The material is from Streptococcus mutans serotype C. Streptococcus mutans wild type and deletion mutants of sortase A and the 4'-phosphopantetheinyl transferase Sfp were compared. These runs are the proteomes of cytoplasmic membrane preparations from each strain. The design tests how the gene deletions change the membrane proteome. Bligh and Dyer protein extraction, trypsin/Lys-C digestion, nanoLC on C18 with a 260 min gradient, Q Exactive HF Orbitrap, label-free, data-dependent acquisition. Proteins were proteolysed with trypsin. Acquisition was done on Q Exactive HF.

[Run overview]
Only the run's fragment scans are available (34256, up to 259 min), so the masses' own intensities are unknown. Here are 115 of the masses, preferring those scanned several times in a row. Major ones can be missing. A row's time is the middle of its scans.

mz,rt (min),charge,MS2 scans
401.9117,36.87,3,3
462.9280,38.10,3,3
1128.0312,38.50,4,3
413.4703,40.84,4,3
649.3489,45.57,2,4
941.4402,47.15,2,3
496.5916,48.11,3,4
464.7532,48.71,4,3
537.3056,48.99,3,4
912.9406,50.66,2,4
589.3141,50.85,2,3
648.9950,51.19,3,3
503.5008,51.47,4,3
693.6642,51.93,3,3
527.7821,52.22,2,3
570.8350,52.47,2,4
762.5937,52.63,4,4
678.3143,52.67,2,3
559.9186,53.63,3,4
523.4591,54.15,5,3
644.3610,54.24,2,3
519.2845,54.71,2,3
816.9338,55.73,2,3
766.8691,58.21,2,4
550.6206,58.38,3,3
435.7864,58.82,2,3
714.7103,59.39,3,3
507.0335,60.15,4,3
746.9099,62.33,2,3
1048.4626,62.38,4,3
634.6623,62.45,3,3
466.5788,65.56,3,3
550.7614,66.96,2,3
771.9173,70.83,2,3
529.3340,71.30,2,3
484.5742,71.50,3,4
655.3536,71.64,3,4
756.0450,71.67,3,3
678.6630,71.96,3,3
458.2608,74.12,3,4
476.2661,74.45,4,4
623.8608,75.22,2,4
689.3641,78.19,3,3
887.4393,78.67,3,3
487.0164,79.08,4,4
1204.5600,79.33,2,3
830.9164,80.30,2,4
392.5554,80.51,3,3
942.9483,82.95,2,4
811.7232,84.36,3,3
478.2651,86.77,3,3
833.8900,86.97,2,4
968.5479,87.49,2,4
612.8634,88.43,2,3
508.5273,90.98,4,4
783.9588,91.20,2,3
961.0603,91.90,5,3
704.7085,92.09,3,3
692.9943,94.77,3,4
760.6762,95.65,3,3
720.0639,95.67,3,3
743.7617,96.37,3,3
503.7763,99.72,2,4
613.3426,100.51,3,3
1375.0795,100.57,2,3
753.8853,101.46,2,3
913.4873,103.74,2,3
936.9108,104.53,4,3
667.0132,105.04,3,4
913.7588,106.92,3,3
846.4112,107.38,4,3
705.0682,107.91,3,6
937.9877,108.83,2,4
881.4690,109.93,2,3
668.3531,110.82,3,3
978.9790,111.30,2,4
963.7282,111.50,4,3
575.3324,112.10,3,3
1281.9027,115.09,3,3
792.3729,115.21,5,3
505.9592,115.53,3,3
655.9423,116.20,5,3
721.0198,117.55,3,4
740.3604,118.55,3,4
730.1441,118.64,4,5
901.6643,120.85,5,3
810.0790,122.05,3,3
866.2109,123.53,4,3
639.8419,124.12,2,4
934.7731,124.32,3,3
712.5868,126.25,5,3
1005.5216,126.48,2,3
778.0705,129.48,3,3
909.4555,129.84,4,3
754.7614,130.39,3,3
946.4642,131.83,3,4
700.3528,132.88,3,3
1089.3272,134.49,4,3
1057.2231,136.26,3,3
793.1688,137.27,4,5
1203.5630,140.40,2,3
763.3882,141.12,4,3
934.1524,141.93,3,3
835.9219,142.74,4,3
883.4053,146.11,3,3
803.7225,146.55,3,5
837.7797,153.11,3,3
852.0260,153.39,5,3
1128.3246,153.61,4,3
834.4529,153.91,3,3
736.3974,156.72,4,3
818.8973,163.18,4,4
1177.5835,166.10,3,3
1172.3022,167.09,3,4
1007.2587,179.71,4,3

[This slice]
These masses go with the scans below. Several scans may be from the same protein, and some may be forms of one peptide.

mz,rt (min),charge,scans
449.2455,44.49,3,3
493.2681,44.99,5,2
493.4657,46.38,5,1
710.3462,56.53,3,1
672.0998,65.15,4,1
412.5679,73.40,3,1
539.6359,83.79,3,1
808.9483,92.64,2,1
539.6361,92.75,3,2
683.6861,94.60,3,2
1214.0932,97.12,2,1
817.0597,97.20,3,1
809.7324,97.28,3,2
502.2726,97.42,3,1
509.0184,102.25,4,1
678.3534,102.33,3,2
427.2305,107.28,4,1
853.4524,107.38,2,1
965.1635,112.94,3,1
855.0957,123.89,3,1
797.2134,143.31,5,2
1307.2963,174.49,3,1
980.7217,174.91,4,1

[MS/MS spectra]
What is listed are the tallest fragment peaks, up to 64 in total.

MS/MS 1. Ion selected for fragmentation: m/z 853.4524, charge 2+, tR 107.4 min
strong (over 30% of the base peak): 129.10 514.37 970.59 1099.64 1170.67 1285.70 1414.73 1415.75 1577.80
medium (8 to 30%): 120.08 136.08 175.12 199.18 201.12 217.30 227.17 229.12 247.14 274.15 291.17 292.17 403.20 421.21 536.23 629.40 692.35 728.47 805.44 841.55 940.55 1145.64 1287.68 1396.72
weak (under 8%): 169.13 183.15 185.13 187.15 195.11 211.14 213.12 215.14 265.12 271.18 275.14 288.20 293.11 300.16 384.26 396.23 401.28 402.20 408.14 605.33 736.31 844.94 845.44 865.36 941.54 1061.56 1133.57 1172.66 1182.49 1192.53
Peptide: KYEDAEEIVDLLIR
Probability: 0.99
Source protein: Cell division protein SepF (sepF, Q8DVD7)
Peak labels: {"imm. Y": 136.08, "y_1": 175.12, "int LL-CO": 199.18, "int DL-CO": 201.12, "int LL": 227.17, "int DL": 229.12, "int YE-CO": 265.12, "y_2-NH3": 271.18, "b_2-H2O": 274.15, "b_2-NH3": 275.14, "y_2": 288.20, "b_2": 292.17, "int YE": 293.11, "y_3-NH3": 384.26, "y_3": 401.28, "b_3-H2O": 403.20, "int YED": 408.14, "b_3": 421.21, "y_4": 514.37, "b_4": 536.23, "y_5": 629.40, "y_6": 728.47, "b_6": 736.31, "y_7": 841.55, "precursor-NH3²⁺": 844.94, "precursor-NH3²⁺ 13C": 845.44, "b_7": 865.36, "y_8": 970.59, "y_9": 1099.64, "y_10": 1170.67, "b_10": 1192.53, "y_11": 1285.70, "y_12-H2O": 1396.72, "y_12": 1414.73, "y_13": 1577.80}

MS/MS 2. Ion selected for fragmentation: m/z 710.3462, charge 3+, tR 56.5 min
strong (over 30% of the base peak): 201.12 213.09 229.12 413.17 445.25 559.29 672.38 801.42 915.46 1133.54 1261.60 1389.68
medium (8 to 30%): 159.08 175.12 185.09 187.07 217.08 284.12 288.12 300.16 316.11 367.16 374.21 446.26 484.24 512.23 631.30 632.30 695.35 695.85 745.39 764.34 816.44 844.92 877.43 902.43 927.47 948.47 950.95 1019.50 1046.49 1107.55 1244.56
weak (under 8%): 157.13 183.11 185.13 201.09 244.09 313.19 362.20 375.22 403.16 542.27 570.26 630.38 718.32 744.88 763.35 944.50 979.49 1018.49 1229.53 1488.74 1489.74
Peptide: VEPDAEVKQSMNEINAAQR
Probability: 0.99
Source protein: SPFH domain-containing protein (IGS65_006640, A0AAX1K0Y4)
Peak labels: {"int DA-CO": 159.08, "y_1": 175.12, "int PD-CO": 185.09, "int DA": 187.07, "a_2": 201.12, "int PD": 213.09, "b_2": 229.12, "int NE": 244.09, "int PDA": 284.12, "int AEV": 300.16, "int DAE": 316.11, "y_3": 374.21, "int EPDA": 413.17, "y_4": 445.25, "a_5": 484.24, "b_5": 512.23, "b_10²⁺": 542.27, "y_5": 559.29, "y_11²⁺": 631.30, "y_6": 672.38, "y_12²⁺": 695.35, "y_12²⁺ 13C": 695.85, "y_13²⁺": 744.88, "y_7": 801.42, "y_15²⁺": 844.92, "y_16²⁺": 902.43, "y_8": 915.46, "y_17²⁺": 950.95, "b_9-NH3": 979.49, "y_9": 1046.49, "y_10": 1133.54, "y_11-NH3": 1244.56, "y_11": 1261.60, "y_12": 1389.68, "y_13": 1488.74, "y_13 13C": 1489.74}

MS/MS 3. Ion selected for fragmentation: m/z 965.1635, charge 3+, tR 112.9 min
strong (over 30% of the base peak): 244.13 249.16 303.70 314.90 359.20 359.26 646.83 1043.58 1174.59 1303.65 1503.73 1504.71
Peptide: KDEIALEVQHQVAEEMSTYGYIIVK
Probability: 0.60
Source protein: SPFH domain-containing protein (IGS65_006640, A0AAX1K0Y4), if the peptide is right
Peak labels: {"b_2": 244.13, "y_3": 359.26, "y_9": 1043.58, "y_10": 1174.59, "y_11": 1303.65, "y_13": 1503.73}

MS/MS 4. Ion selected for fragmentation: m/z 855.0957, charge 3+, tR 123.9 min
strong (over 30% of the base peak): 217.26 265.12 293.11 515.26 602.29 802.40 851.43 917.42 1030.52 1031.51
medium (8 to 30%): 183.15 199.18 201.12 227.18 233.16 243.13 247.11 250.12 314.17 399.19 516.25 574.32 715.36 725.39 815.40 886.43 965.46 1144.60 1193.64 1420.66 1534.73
Peptide: EYLEALKGSWNEILDSISPQDR
Probability: 0.90
Source protein: DNA-directed DNA polymerase (dnaX, A0AAX1K2P3)
Peak labels: {"int IL-CO": 199.18, "int SI": 201.12, "int IL": 227.18, "int LE": 243.13, "a_2": 265.12, "b_2": 293.11, "int LEA": 314.17, "y_4": 515.26, "y_5": 602.29, "y_6": 715.36, "y_7": 802.40, "b_14-NH3²⁺": 815.40, "y_8": 917.42, "y_9": 1030.52, "b_12": 1420.66}

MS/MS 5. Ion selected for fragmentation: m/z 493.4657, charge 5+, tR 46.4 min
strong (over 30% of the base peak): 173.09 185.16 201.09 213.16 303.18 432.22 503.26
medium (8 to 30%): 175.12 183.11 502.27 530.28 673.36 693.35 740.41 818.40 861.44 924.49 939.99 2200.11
Peptide: IVTAAEAEAEKDRLHGVGIAQ(deam)QR
Probability: 0.70
Runners-up: IVTAAEAEAEKDRLHGVGIAQQ(deam)R (confidence 0.20)
These differ only in where the modification sits.
Source protein: SPFH domain-containing protein (IGS65_006640, A0AAX1K0Y4)
Peak labels for the first candidate: {"int TA": 173.09, "y_1": 175.12, "a_2": 185.16, "int AE": 201.09, "b_2": 213.16, "y_2": 303.18, "y_3": 432.22, "y_4": 503.26, "y_6": 673.36, "b_18²⁺": 924.49, "y_17²⁺": 939.99}

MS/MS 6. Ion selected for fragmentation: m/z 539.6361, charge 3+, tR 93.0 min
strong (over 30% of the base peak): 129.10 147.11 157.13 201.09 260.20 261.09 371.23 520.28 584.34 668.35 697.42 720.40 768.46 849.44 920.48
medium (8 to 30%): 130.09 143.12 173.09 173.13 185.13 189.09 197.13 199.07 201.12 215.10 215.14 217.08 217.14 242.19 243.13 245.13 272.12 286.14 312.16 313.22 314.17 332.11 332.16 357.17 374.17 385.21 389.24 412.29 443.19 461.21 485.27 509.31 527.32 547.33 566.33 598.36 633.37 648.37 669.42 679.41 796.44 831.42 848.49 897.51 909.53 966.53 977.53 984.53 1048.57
Peptide: KAIVDGLAESIMELK
Probability: 0.99
Source protein: SPFH domain-containing protein (IGS65_006640, A0AAX1K0Y4)
Peak labels: {"y_1-H2O": 129.10, "y_1-NH3": 130.09, "y_1": 147.11, "int AI-CO": 157.13, "int AE-CO": 173.09, "int SI-CO": 173.13, "int AI": 185.13, "int ES-CO": 189.09, "int ES-H2O": 199.07, "int AE": 201.09, "int SI": 201.12, "int VD": 215.10, "int EL-CO": 215.14, "int ES": 217.08, "int IM-CO": 217.14, "y_2-H2O": 242.19, "int EL": 243.13, "int IM": 245.13, "y_2": 260.20, "int ME": 261.09, "int VDG": 272.12, "int DGL": 286.14, "b_3": 313.22, "int LAE": 314.17, "int SIM": 332.16, "y_3-H2O": 371.23, "int IME": 374.17, "int IVDG": 385.21, "y_3": 389.24, "b_4": 412.29, "int ESIM": 461.21, "b_5-H2O": 509.31, "y_4": 520.28, "b_5": 527.32, "b_6-H2O": 566.33, "b_6": 584.34, "y_5": 633.37, "b_7-H2O": 679.41, "b_7": 697.42, "y_6": 720.40, "b_8": 768.46, "y_7-H2O": 831.42, "y_7": 849.44, "b_9": 897.51, "y_8": 920.48, "b_10-H2O": 966.53, "b_10": 984.53}

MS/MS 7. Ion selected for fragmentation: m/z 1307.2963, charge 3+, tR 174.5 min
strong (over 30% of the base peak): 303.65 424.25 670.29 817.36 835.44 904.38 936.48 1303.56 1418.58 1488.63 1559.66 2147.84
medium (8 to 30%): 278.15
Peptide: VGASMYLLTPINVIVDAEEMTLAANGQDVSFNYDMK
Probability: 0.90
Source protein: Cell division protein SepF (sepF, Q8DVD7)
Peak labels: {"y_2": 278.15, "int PINV": 424.25, "y_5": 670.29, "y_6": 817.36, "b_8": 835.44, "y_7": 904.38, "b_9": 936.48, "y_11": 1303.56, "y_13": 1488.63, "y_14": 1559.66}

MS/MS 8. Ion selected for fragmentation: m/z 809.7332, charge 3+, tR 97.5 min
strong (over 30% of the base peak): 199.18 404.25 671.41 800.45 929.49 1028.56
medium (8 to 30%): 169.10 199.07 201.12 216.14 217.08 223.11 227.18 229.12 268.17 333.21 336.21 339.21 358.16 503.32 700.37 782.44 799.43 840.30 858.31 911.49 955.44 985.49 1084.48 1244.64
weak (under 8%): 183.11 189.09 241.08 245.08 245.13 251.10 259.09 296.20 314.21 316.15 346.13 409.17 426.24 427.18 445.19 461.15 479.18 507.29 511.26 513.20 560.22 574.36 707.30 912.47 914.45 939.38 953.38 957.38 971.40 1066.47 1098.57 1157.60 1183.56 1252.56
Peptide: IISYFDTDEVSEVEEPAVASVK
Probability: 0.99
Source protein: Cell division protein SepF (sepF, Q8DVD7)
Peak labels: {"int PA": 169.10, "int IS-H2O": 183.11, "int DT-CO": 189.09, "int DT-H2O": 199.07, "a_2": 199.18, "int IS": 201.12, "int DT": 217.08, "int SY-CO": 223.11, "b_2": 227.18, "int EV": 229.12, "int EE-H2O": 241.08, "int DE": 245.08, "int SY": 251.10, "int EE": 259.09, "int PAV": 268.17, "b_3-H2O": 296.20, "b_3": 314.21, "int EVS": 316.15, "y_3": 333.21, "y_7²⁺": 336.21, "int PAVA": 339.21, "int TDE": 346.13, "int EVE": 358.16, "y_4": 404.25, "int PAVAS": 426.24, "int EEPA": 427.18, "int TDEV": 445.19, "int DTDE": 461.15, "int FDTD": 479.18, "y_5": 503.32, "int ISYF": 511.26, "int SYFD": 513.20, "y_6": 574.36, "y_7": 671.41, "y_8-H2O": 782.44, "y_8": 800.45, "y_9-H2O": 911.49, "y_9-NH3": 912.47, "y_9": 929.49, "b_8": 955.44, "y_10": 1028.56, "b_9-H2O": 1066.47, "b_9": 1084.48, "y_11": 1157.60, "b_10": 1183.56, "y_12": 1244.64}

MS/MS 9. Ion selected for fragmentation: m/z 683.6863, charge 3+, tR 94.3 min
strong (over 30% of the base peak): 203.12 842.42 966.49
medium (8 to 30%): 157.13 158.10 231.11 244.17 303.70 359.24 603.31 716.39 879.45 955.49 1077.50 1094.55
Peptide: LM(ox)RPEAQIQSYIEDALR
Probability: 0.90
Source protein: SPFH domain-containing protein (IGS65_006640, A0AAX1K0Y4)
Peak labels: {"y_3": 359.24, "y_5": 603.31, "y_6": 716.39, "b_7": 842.42, "y_7": 879.45, "b_8": 955.49, "y_8": 966.49, "y_9": 1094.55}

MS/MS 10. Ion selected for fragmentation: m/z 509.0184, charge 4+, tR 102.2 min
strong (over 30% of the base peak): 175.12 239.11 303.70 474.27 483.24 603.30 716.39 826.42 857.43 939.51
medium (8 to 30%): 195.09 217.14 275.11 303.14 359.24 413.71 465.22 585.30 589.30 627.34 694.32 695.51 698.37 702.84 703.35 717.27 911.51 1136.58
Compared with scan 9, the neutral mass is about 15.99 Da lighter. Recurring here: that scan's y_3, y_5 and y_6. Moved by the same mass: that scan's b_7 to 826.42, b_8 to 939.51.
Peptide: LMRPEAQIQSYIEDALR
Probability: 0.99
Source protein: SPFH domain-containing protein (IGS65_006640, A0AAX1K0Y4)
Peak labels: {"y_1": 175.12, "a_2": 217.14, "y_3": 359.24, "b_7²⁺": 413.71, "y_4": 474.27, "y_5-H2O": 585.30, "y_5": 603.30, "b_5": 627.34, "b_6": 698.37, "y_6": 716.39, "b_7": 826.42, "a_8": 911.51, "b_8": 939.51, "b_10-H2O": 1136.58}

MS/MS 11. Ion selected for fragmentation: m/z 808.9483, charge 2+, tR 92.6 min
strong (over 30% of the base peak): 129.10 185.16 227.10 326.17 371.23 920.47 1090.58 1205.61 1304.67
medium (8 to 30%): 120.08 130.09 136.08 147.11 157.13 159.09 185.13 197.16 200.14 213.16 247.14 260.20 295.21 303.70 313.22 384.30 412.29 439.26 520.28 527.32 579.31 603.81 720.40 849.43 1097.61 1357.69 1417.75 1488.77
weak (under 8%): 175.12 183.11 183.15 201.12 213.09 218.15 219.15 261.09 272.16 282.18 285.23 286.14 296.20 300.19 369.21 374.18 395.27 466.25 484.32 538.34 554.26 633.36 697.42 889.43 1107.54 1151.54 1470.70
The same neutral mass as scan 6, at another charge and at about the same time. Recurring here: scan 6's b_7, y_1, y_2, y_4, y_5, y_6, y_7 and y_8.
Peptide: KAIVDGLAESIMELK
Probability: 0.99
Source protein: SPFH domain-containing protein (IGS65_006640, A0AAX1K0Y4)
Peak labels: {"y_1-H2O": 129.10, "y_1-NH3": 130.09, "y_1": 147.11, "int AI-CO": 157.13, "b_2-NH3": 183.11, "int AI": 185.13, "int IV-CO": 185.16, "b_2": 200.14, "int SI": 201.12, "int IV": 213.16, "y_2": 260.20, "int ME": 261.09, "a_3": 285.23, "int DGL": 286.14, "b_3-H2O": 295.21, "b_3-NH3": 296.20, "b_3": 313.22, "y_3-H2O": 371.23, "a_4": 384.30, "b_4-NH3": 395.27, "b_4": 412.29, "y_4": 520.28, "b_5": 527.32, "y_5": 633.36, "b_7": 697.42, "y_6": 720.40, "y_7": 849.43, "y_8": 920.47, "y_10": 1090.58, "b_11": 1097.61, "y_11": 1205.61, "y_12": 1304.67, "b_13": 1357.69, "y_13": 1417.75}

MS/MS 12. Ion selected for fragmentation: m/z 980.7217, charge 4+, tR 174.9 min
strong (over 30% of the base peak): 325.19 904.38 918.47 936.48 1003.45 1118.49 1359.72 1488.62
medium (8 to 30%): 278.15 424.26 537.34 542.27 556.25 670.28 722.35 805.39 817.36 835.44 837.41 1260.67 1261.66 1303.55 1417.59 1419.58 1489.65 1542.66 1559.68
Same neutral mass as scan 7, at another charge and at about the same time. The peaks in common include scan 7's b_9, y_2, y_5, y_6, y_7, y_11, y_13 and y_14.
Peptide: VGASMYLLTPINVIVDAEEMTLAANGQDVSFNYDMK
Probability: 0.90
Source protein: Cell division protein SepF (sepF, Q8DVD7)
Peak labels: {"y_2": 278.15, "int PIN": 325.19, "int PINVI": 537.34, "y_4": 556.25, "y_5": 670.28, "b_7": 722.35, "y_6": 817.36, "b_8": 835.44, "y_7": 904.38, "b_9-H2O": 918.47, "b_9": 936.48, "y_8": 1003.45, "y_9": 1118.49, "b_12": 1260.67, "b_12 13C": 1261.66, "y_11": 1303.55, "b_13": 1359.72, "y_12": 1417.59, "y_13": 1488.62, "y_14-NH3": 1542.66, "y_14": 1559.68}

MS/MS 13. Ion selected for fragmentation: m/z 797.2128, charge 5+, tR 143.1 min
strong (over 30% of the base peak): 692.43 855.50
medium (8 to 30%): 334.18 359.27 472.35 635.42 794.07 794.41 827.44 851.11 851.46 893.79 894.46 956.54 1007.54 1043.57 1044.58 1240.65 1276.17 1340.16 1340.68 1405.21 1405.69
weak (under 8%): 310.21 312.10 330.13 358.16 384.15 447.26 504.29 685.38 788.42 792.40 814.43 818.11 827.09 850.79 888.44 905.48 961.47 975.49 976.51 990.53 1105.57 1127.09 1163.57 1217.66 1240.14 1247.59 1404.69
Peptide: LTLDELFEKKDEIALEVQHQVAEEMSTYGYIIVK
Probability: 0.90
Source protein: SPFH domain-containing protein (IGS65_006640, A0AAX1K0Y4)
Peak labels: {"b_3-H2O": 310.21, "int AEE": 330.13, "y_3": 359.27, "int YGY": 384.15, "y_4": 472.35, "y_5": 635.42, "b_6": 685.38, "y_6": 692.43, "b_20³⁺": 794.07, "b_20³⁺ 13C": 794.41, "b_7-H2O": 814.43, "b_21³⁺": 827.09, "b_22³⁺": 850.79, "y_7": 855.50, "b_23³⁺": 893.79, "y_8": 956.54, "b_8": 961.47, "y_9": 1043.57, "b_10": 1217.66, "b_21²⁺": 1240.14, "b_21²⁺ 13C": 1240.65, "b_24²⁺": 1404.69}

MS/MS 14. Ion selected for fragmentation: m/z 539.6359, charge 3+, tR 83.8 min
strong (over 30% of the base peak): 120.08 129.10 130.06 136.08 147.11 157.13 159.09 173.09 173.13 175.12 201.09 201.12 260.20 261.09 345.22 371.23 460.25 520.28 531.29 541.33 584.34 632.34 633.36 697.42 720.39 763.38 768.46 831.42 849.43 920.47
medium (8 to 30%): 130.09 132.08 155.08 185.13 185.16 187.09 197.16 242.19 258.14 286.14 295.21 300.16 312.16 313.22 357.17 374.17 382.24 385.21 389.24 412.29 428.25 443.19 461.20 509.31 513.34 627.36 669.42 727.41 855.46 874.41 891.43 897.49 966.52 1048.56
The same precursor as scan 6, but 9 min earlier. Shared peaks include scan 6's y_1, y_2, y_3, y_4, y_5, y_6, y_7 and y_8.
Peptide: KAIVDGLAESIMELK
Probability: 0.99
Source protein: SPFH domain-containing protein (IGS65_006640, A0AAX1K0Y4)
Peak labels: {"y_1-H2O": 129.10, "y_1-NH3": 130.09, "y_1": 147.11, "y_2": 260.20, "int DGL": 286.14, "b_3-H2O": 295.21, "b_3": 313.22, "int DGLA": 357.17, "y_3-H2O": 371.23, "int IME": 374.17, "int IVDG": 385.21, "y_3": 389.24, "b_4": 412.29, "y_4": 520.28, "b_6": 584.34, "y_5": 633.36, "b_7": 697.42, "y_6": 720.39, "b_8": 768.46, "y_7-H2O": 831.42, "y_7": 849.43, "y_8": 920.47, "b_10-H2O": 966.52}
Likely also present: KIADIWQMTADAVR [z=3] - y_1 175.12, b_2 242.19, y_3 345.22, b_4 428.25, y_4 460.25, y_5 531.29, b_5 541.33, y_6 632.34, b_6 727.41, y_7 763.38, y_8 891.43

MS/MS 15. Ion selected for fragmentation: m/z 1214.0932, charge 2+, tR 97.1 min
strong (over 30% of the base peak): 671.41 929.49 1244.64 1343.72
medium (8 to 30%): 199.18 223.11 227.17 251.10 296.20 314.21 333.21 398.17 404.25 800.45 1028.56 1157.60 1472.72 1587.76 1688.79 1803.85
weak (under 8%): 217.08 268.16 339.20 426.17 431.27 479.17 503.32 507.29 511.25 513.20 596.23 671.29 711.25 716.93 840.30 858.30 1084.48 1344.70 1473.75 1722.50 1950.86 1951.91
Same neutral mass as scan 8, at another charge and at about the same time. Recurring here: scan 8's y_4, y_5, y_7, y_8, y_9, y_10, y_11 and y_12.
Peptide: IISYFDTDEVSEVEEPAVASVK
Probability: 0.99
Source protein: Cell division protein SepF (sepF, Q8DVD7)
Peak labels: {"a_2": 199.18, "int DT": 217.08, "int SY-CO": 223.11, "b_2": 227.17, "int SY": 251.10, "int PAV": 268.16, "b_3-H2O": 296.20, "b_3": 314.21, "y_3": 333.21, "int PAVA": 339.20, "int SYF": 398.17, "y_4": 404.25, "int YFD": 426.17, "int FDTD": 479.17, "y_5": 503.32, "int ISYF": 511.25, "int SYFD": 513.20, "y_7": 671.41, "y_8": 800.45, "y_9": 929.49, "y_10": 1028.56, "b_9": 1084.48, "y_11": 1157.60, "y_12": 1244.64, "y_13": 1343.72, "y_15": 1587.76, "y_17": 1803.85}

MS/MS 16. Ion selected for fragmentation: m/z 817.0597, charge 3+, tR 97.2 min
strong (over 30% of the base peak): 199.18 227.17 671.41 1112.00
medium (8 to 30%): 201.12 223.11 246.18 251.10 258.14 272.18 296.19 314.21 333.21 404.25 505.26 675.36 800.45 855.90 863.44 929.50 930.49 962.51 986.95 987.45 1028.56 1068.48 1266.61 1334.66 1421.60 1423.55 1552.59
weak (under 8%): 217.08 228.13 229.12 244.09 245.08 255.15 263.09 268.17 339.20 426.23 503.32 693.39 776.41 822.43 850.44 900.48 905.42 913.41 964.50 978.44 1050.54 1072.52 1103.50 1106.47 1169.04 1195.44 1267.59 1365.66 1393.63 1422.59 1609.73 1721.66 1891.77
Relative to scan 8, this peptide measures about 21.98 Da heavier. The peaks in common include that scan's b_3, y_3, y_4, y_5, y_7, y_8, y_9 and y_10. Moved by the same mass: that scan's y_12 to 1266.61.
Peptide: IISYFDTDEVSEVEEPAVASVK plus a sodium ion in place of a proton (+21.982 Da), site not determined
Probability: 0.90
Source protein: Cell division protein SepF (sepF, Q8DVD7)
Peak labels: {"a_2": 199.18, "int IS": 201.12, "int DT": 217.08, "int SY-CO": 223.11, "b_2": 227.17, "int EV": 229.12, "int DE": 245.08, "y_2": 246.18, "int SY": 251.10, "int VAS": 258.14, "int PAV": 268.17, "b_3-H2O": 296.19, "b_3": 314.21, "y_3": 333.21, "int PAVA": 339.20, "y_4": 404.25, "int PAVAS": 426.23, "y_5": 503.32, "y_7": 671.41, "y_8": 800.45, "y_16²⁺": 855.90, "y_17²⁺": 913.41, "y_9": 929.50, "y_18-NH3²⁺": 978.44, "y_18²⁺": 986.95, "y_18²⁺ 13C": 987.45, "y_10": 1028.56, "y_19²⁺": 1068.48, "y_20-NH3²⁺": 1103.50, "y_20²⁺": 1112.00, "y_12": 1266.61, "y_13": 1365.66, "b_12": 1421.60, "y_15": 1609.73}

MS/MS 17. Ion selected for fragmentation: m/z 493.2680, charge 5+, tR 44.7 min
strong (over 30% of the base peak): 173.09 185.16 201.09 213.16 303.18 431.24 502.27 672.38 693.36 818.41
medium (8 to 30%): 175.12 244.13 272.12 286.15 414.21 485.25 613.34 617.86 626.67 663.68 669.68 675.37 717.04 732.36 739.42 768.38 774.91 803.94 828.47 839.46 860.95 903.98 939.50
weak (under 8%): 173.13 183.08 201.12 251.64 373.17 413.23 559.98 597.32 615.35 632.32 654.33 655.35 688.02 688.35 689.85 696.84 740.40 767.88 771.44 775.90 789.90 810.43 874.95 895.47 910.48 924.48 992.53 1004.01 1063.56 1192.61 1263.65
Peptide: IVTAAEAEAEKDRLHGVGIAQQR
Probability: 0.99
Source protein: SPFH domain-containing protein (IGS65_006640, A0AAX1K0Y4)
Peak labels: {"int TA": 173.09, "y_1": 175.12, "int AE-H2O": 183.08, "a_2": 185.16, "int AE": 201.09, "b_2": 213.16, "int KD": 244.13, "y_4²⁺": 251.64, "int AAE": 272.12, "y_2-NH3": 286.15, "y_2": 303.18, "int EKD": 373.17, "y_3-H2O": 413.23, "y_3-NH3": 414.21, "y_3": 431.24, "y_4-NH3": 485.25, "y_4": 502.27, "y_15³⁺": 559.98, "y_5": 615.35, "y_11²⁺": 617.86, "y_17³⁺": 626.67, "y_6-NH3": 655.35, "y_18³⁺": 669.68, "y_6": 672.38, "y_12²⁺": 675.37, "y_19³⁺": 693.36, "y_20³⁺": 717.04, "y_13²⁺": 739.42, "y_7": 771.44, "y_14²⁺": 803.94, "y_8": 828.47, "y_15²⁺": 839.46, "y_16-NH3²⁺": 895.47, "y_16²⁺": 903.98, "b_18²⁺": 924.48, "y_17²⁺": 939.50, "y_18²⁺": 1004.01}

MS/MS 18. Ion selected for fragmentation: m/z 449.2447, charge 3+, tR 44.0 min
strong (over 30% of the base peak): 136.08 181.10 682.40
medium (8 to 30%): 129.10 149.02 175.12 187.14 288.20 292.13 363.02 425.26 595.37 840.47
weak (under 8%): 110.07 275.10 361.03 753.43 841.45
Peptide: YQLTSASGIHLR
Probability: 0.99
Source protein: SPFH domain-containing protein (IGS65_006640, A0AAX1K0Y4)
Peak labels: {"imm. H": 110.07, "imm. Y": 136.08, "y_1": 175.12, "b_2-NH3": 275.10, "y_2": 288.20, "b_2": 292.13, "y_3": 425.26, "y_5": 595.37, "y_6": 682.40, "y_7": 753.43, "y_8": 840.47}

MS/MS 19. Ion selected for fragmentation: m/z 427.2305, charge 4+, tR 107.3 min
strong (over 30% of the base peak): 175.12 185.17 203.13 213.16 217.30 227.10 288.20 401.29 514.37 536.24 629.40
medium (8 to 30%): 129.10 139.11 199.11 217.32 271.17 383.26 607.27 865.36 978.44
The same neutral mass as scan 1, in a different charge state and at about the same time. Recurring here: that scan's b_4, b_7, y_1, y_2, y_3, y_4 and y_5.
Peptide: KYEDAEEIVDLLIR
Probability: 0.99
Source protein: Cell division protein SepF (sepF, Q8DVD7)
Peak labels: {"y_1": 175.12, "int IV-CO": 185.17, "int IV": 213.16, "y_2-NH3": 271.17, "y_2": 288.20, "y_3": 401.29, "y_4": 514.37, "b_4": 536.24, "b_5": 607.27, "y_5": 629.40, "b_7": 865.36, "b_8": 978.44}

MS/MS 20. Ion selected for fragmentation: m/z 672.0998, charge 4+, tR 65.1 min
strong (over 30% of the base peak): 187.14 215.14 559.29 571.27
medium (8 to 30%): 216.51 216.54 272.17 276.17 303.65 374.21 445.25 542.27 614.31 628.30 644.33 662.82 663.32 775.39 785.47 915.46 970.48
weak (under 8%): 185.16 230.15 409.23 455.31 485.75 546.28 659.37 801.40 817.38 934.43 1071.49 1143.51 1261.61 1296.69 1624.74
Compared with scan 2, this peptide measures about 556.35 Da heavier. Recurring here: that scan's y_3, y_4, y_5 and y_8. Shifted by that mass: scan 2's b_2 to 785.47 (b_7 here).
Peptide: TLITKVEPDAEVKQSMNEINAAQR
Probability: 0.90
Source protein: SPFH domain-containing protein (IGS65_006640, A0AAX1K0Y4)
Peak labels: {"a_2": 187.14, "b_2": 215.14, "int TK": 230.15, "y_3": 374.21, "y_4": 445.25, "y_5-NH3": 542.27, "y_5": 559.29, "b_7": 785.47, "y_8": 915.46, "b_12": 1296.69}

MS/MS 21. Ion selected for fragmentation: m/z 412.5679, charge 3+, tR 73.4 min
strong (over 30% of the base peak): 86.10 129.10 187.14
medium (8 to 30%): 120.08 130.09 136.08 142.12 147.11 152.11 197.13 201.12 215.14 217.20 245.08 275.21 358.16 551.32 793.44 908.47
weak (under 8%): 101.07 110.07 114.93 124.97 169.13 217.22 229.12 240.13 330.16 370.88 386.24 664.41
Peptide: LTLDELFEKK
Probability: 0.99
Source protein: SPFH domain-containing protein (IGS65_006640, A0AAX1K0Y4)
Peak labels: {"imm. L/I": 86.10, "imm. F": 120.08, "y_1-H2O": 129.10, "y_1-NH3": 130.09, "y_1": 147.11, "a_2": 187.14, "b_2-H2O": 197.13, "int LD-CO": 201.12, "b_2": 215.14, "int LD": 229.12, "int DE": 245.08, "y_2": 275.21, "int TLD": 330.16, "int LDE": 358.16, "y_3-H2O": 386.24, "y_4": 551.32, "y_5": 664.41, "y_6": 793.44, "y_7": 908.47}

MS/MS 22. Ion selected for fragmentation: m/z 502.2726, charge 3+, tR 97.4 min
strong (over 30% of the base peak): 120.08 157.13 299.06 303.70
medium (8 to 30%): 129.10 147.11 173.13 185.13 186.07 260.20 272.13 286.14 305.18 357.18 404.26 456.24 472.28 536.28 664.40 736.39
Peptide: AIVDGLAESIM(ox)ELK
Probability: 0.90
Source protein: SPFH domain-containing protein (IGS65_006640, A0AAX1K0Y4)
Peak labels: {"y_1-H2O": 129.10, "y_1": 147.11, "a_2": 157.13, "b_2": 185.13, "y_2": 260.20, "int DGL": 286.14, "int DGLA": 357.18, "b_5": 456.24, "y_4-CH4SO": 472.28, "y_4": 536.28, "y_6": 736.39}

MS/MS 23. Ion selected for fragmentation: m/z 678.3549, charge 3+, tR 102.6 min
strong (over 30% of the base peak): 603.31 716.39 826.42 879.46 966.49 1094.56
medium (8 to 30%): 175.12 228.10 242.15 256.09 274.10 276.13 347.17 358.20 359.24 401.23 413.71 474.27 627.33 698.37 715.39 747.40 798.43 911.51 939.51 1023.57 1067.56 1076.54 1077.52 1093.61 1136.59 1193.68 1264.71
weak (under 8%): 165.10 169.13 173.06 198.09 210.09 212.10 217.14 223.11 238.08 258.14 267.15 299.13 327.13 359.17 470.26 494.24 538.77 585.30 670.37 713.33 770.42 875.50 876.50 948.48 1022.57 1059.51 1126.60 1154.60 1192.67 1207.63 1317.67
Same neutral mass as scan 10, at another charge and at about the same time. Recurring here: that scan's b_7, b_7²⁺, b_8, y_1, y_3, y_4, y_5 and y_6.
Peptide: LMRPEAQIQSYIEDALR
Probability: 0.99
Source protein: SPFH domain-containing protein (IGS65_006640, A0AAX1K0Y4)
Peak labels: {"y_1": 175.12, "a_2": 217.14, "int QI": 242.15, "y_3": 359.24, "b_3": 401.23, "b_7²⁺": 413.71, "b_8²⁺": 470.26, "y_4": 474.27, "y_9-H2O²⁺": 538.77, "y_5-H2O": 585.30, "y_5": 603.31, "b_5": 627.33, "a_6": 670.37, "b_6": 698.37, "y_6": 716.39, "a_7": 798.43, "b_7": 826.42, "y_7": 879.46, "a_8": 911.51, "b_8": 939.51, "y_8-H2O": 948.48, "y_8": 966.49, "b_9": 1067.56, "y_9-H2O": 1076.54, "y_9-NH3": 1077.52, "a_10": 1126.60, "b_10-H2O": 1136.59, "b_10": 1154.60, "y_10": 1207.63, "b_11": 1317.67}
Likely also present: DGTAFFQAVAFKPNFIEK [z=3] - b_2 173.06, b_3 274.10, y_6 747.40, y_7 875.50, y_8 1022.57, y_9 1093.61, y_10 1192.67

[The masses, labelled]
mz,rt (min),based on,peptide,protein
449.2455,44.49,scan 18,YQLTSASGIHLR,SPFH domain-containing protein (A0AAX1K0Y4)
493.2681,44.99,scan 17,IVTAAEAEAEKDRLHGVGIAQQR,SPFH domain-containing protein (A0AAX1K0Y4)
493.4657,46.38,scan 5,IVTAAEAEAEKDRLHGVGIAQ(deam)QR (site uncertain),SPFH domain-containing protein (A0AAX1K0Y4)
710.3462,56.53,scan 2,VEPDAEVKQSMNEINAAQR,SPFH domain-containing protein (A0AAX1K0Y4)
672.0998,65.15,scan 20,TLITKVEPDAEVKQSMNEINAAQR,SPFH domain-containing protein (A0AAX1K0Y4)
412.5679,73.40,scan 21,LTLDELFEKK,SPFH domain-containing protein (A0AAX1K0Y4)
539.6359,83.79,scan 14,KAIVDGLAESIMELK,SPFH domain-containing protein (A0AAX1K0Y4)
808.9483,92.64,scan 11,KAIVDGLAESIMELK,SPFH domain-containing protein (A0AAX1K0Y4)
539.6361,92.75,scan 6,KAIVDGLAESIMELK,SPFH domain-containing protein (A0AAX1K0Y4)
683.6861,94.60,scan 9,LM(ox)RPEAQIQSYIEDALR,SPFH domain-containing protein (A0AAX1K0Y4)
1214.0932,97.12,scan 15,IISYFDTDEVSEVEEPAVASVK,sepF
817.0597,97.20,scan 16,IISYFDTDEVSEVEEPAVASVK with a sodium ion in place of a proton (+21.982 Da) (unlocalised),sepF
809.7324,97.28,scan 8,IISYFDTDEVSEVEEPAVASVK,sepF
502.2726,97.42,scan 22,AIVDGLAESIM(ox)ELK,SPFH domain-containing protein (A0AAX1K0Y4)
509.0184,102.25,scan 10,LMRPEAQIQSYIEDALR,SPFH domain-containing protein (A0AAX1K0Y4)
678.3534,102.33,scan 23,LMRPEAQIQSYIEDALR,SPFH domain-containing protein (A0AAX1K0Y4)
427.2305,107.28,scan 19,KYEDAEEIVDLLIR,sepF
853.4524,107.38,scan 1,KYEDAEEIVDLLIR,sepF
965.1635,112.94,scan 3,KDEIALEVQHQVAEEMSTYGYIIVK (uncertain),"SPFH domain-containing protein (A0AAX1K0Y4), if the peptide is right"
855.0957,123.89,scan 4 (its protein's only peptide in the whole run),EYLEALKGSWNEILDSISPQDR,dnaX (rests on one peptide)
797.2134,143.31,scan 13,LTLDELFEKKDEIALEVQHQVAEEMSTYGYIIVK,SPFH domain-containing protein (A0AAX1K0Y4)
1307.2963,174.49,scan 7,VGASMYLLTPINVIVDAEEMTLAANGQDVSFNYDMK,sepF
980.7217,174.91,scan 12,VGASMYLLTPINVIVDAEEMTLAANGQDVSFNYDMK,sepF

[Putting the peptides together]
- Scans 1, 7, 8, 12, 15, 16 and 19: 3 peptides of Cell division protein SepF (sepF, Q8DVD7). These scans cover residues 10-31, 104-117 and 154-189 of its 191 residues.
- Scans 2, 5, 6, 9, 10, 11, 13, 14, 17, 18, 20, 21, 22 and 23: 9 peptides of SPFH domain-containing protein (IGS65_006640, A0AAX1K0Y4). These scans cover residues 39-50, 105-121, 127-184 and 200-237 of its 295 residues. Scan 3 may belong here too.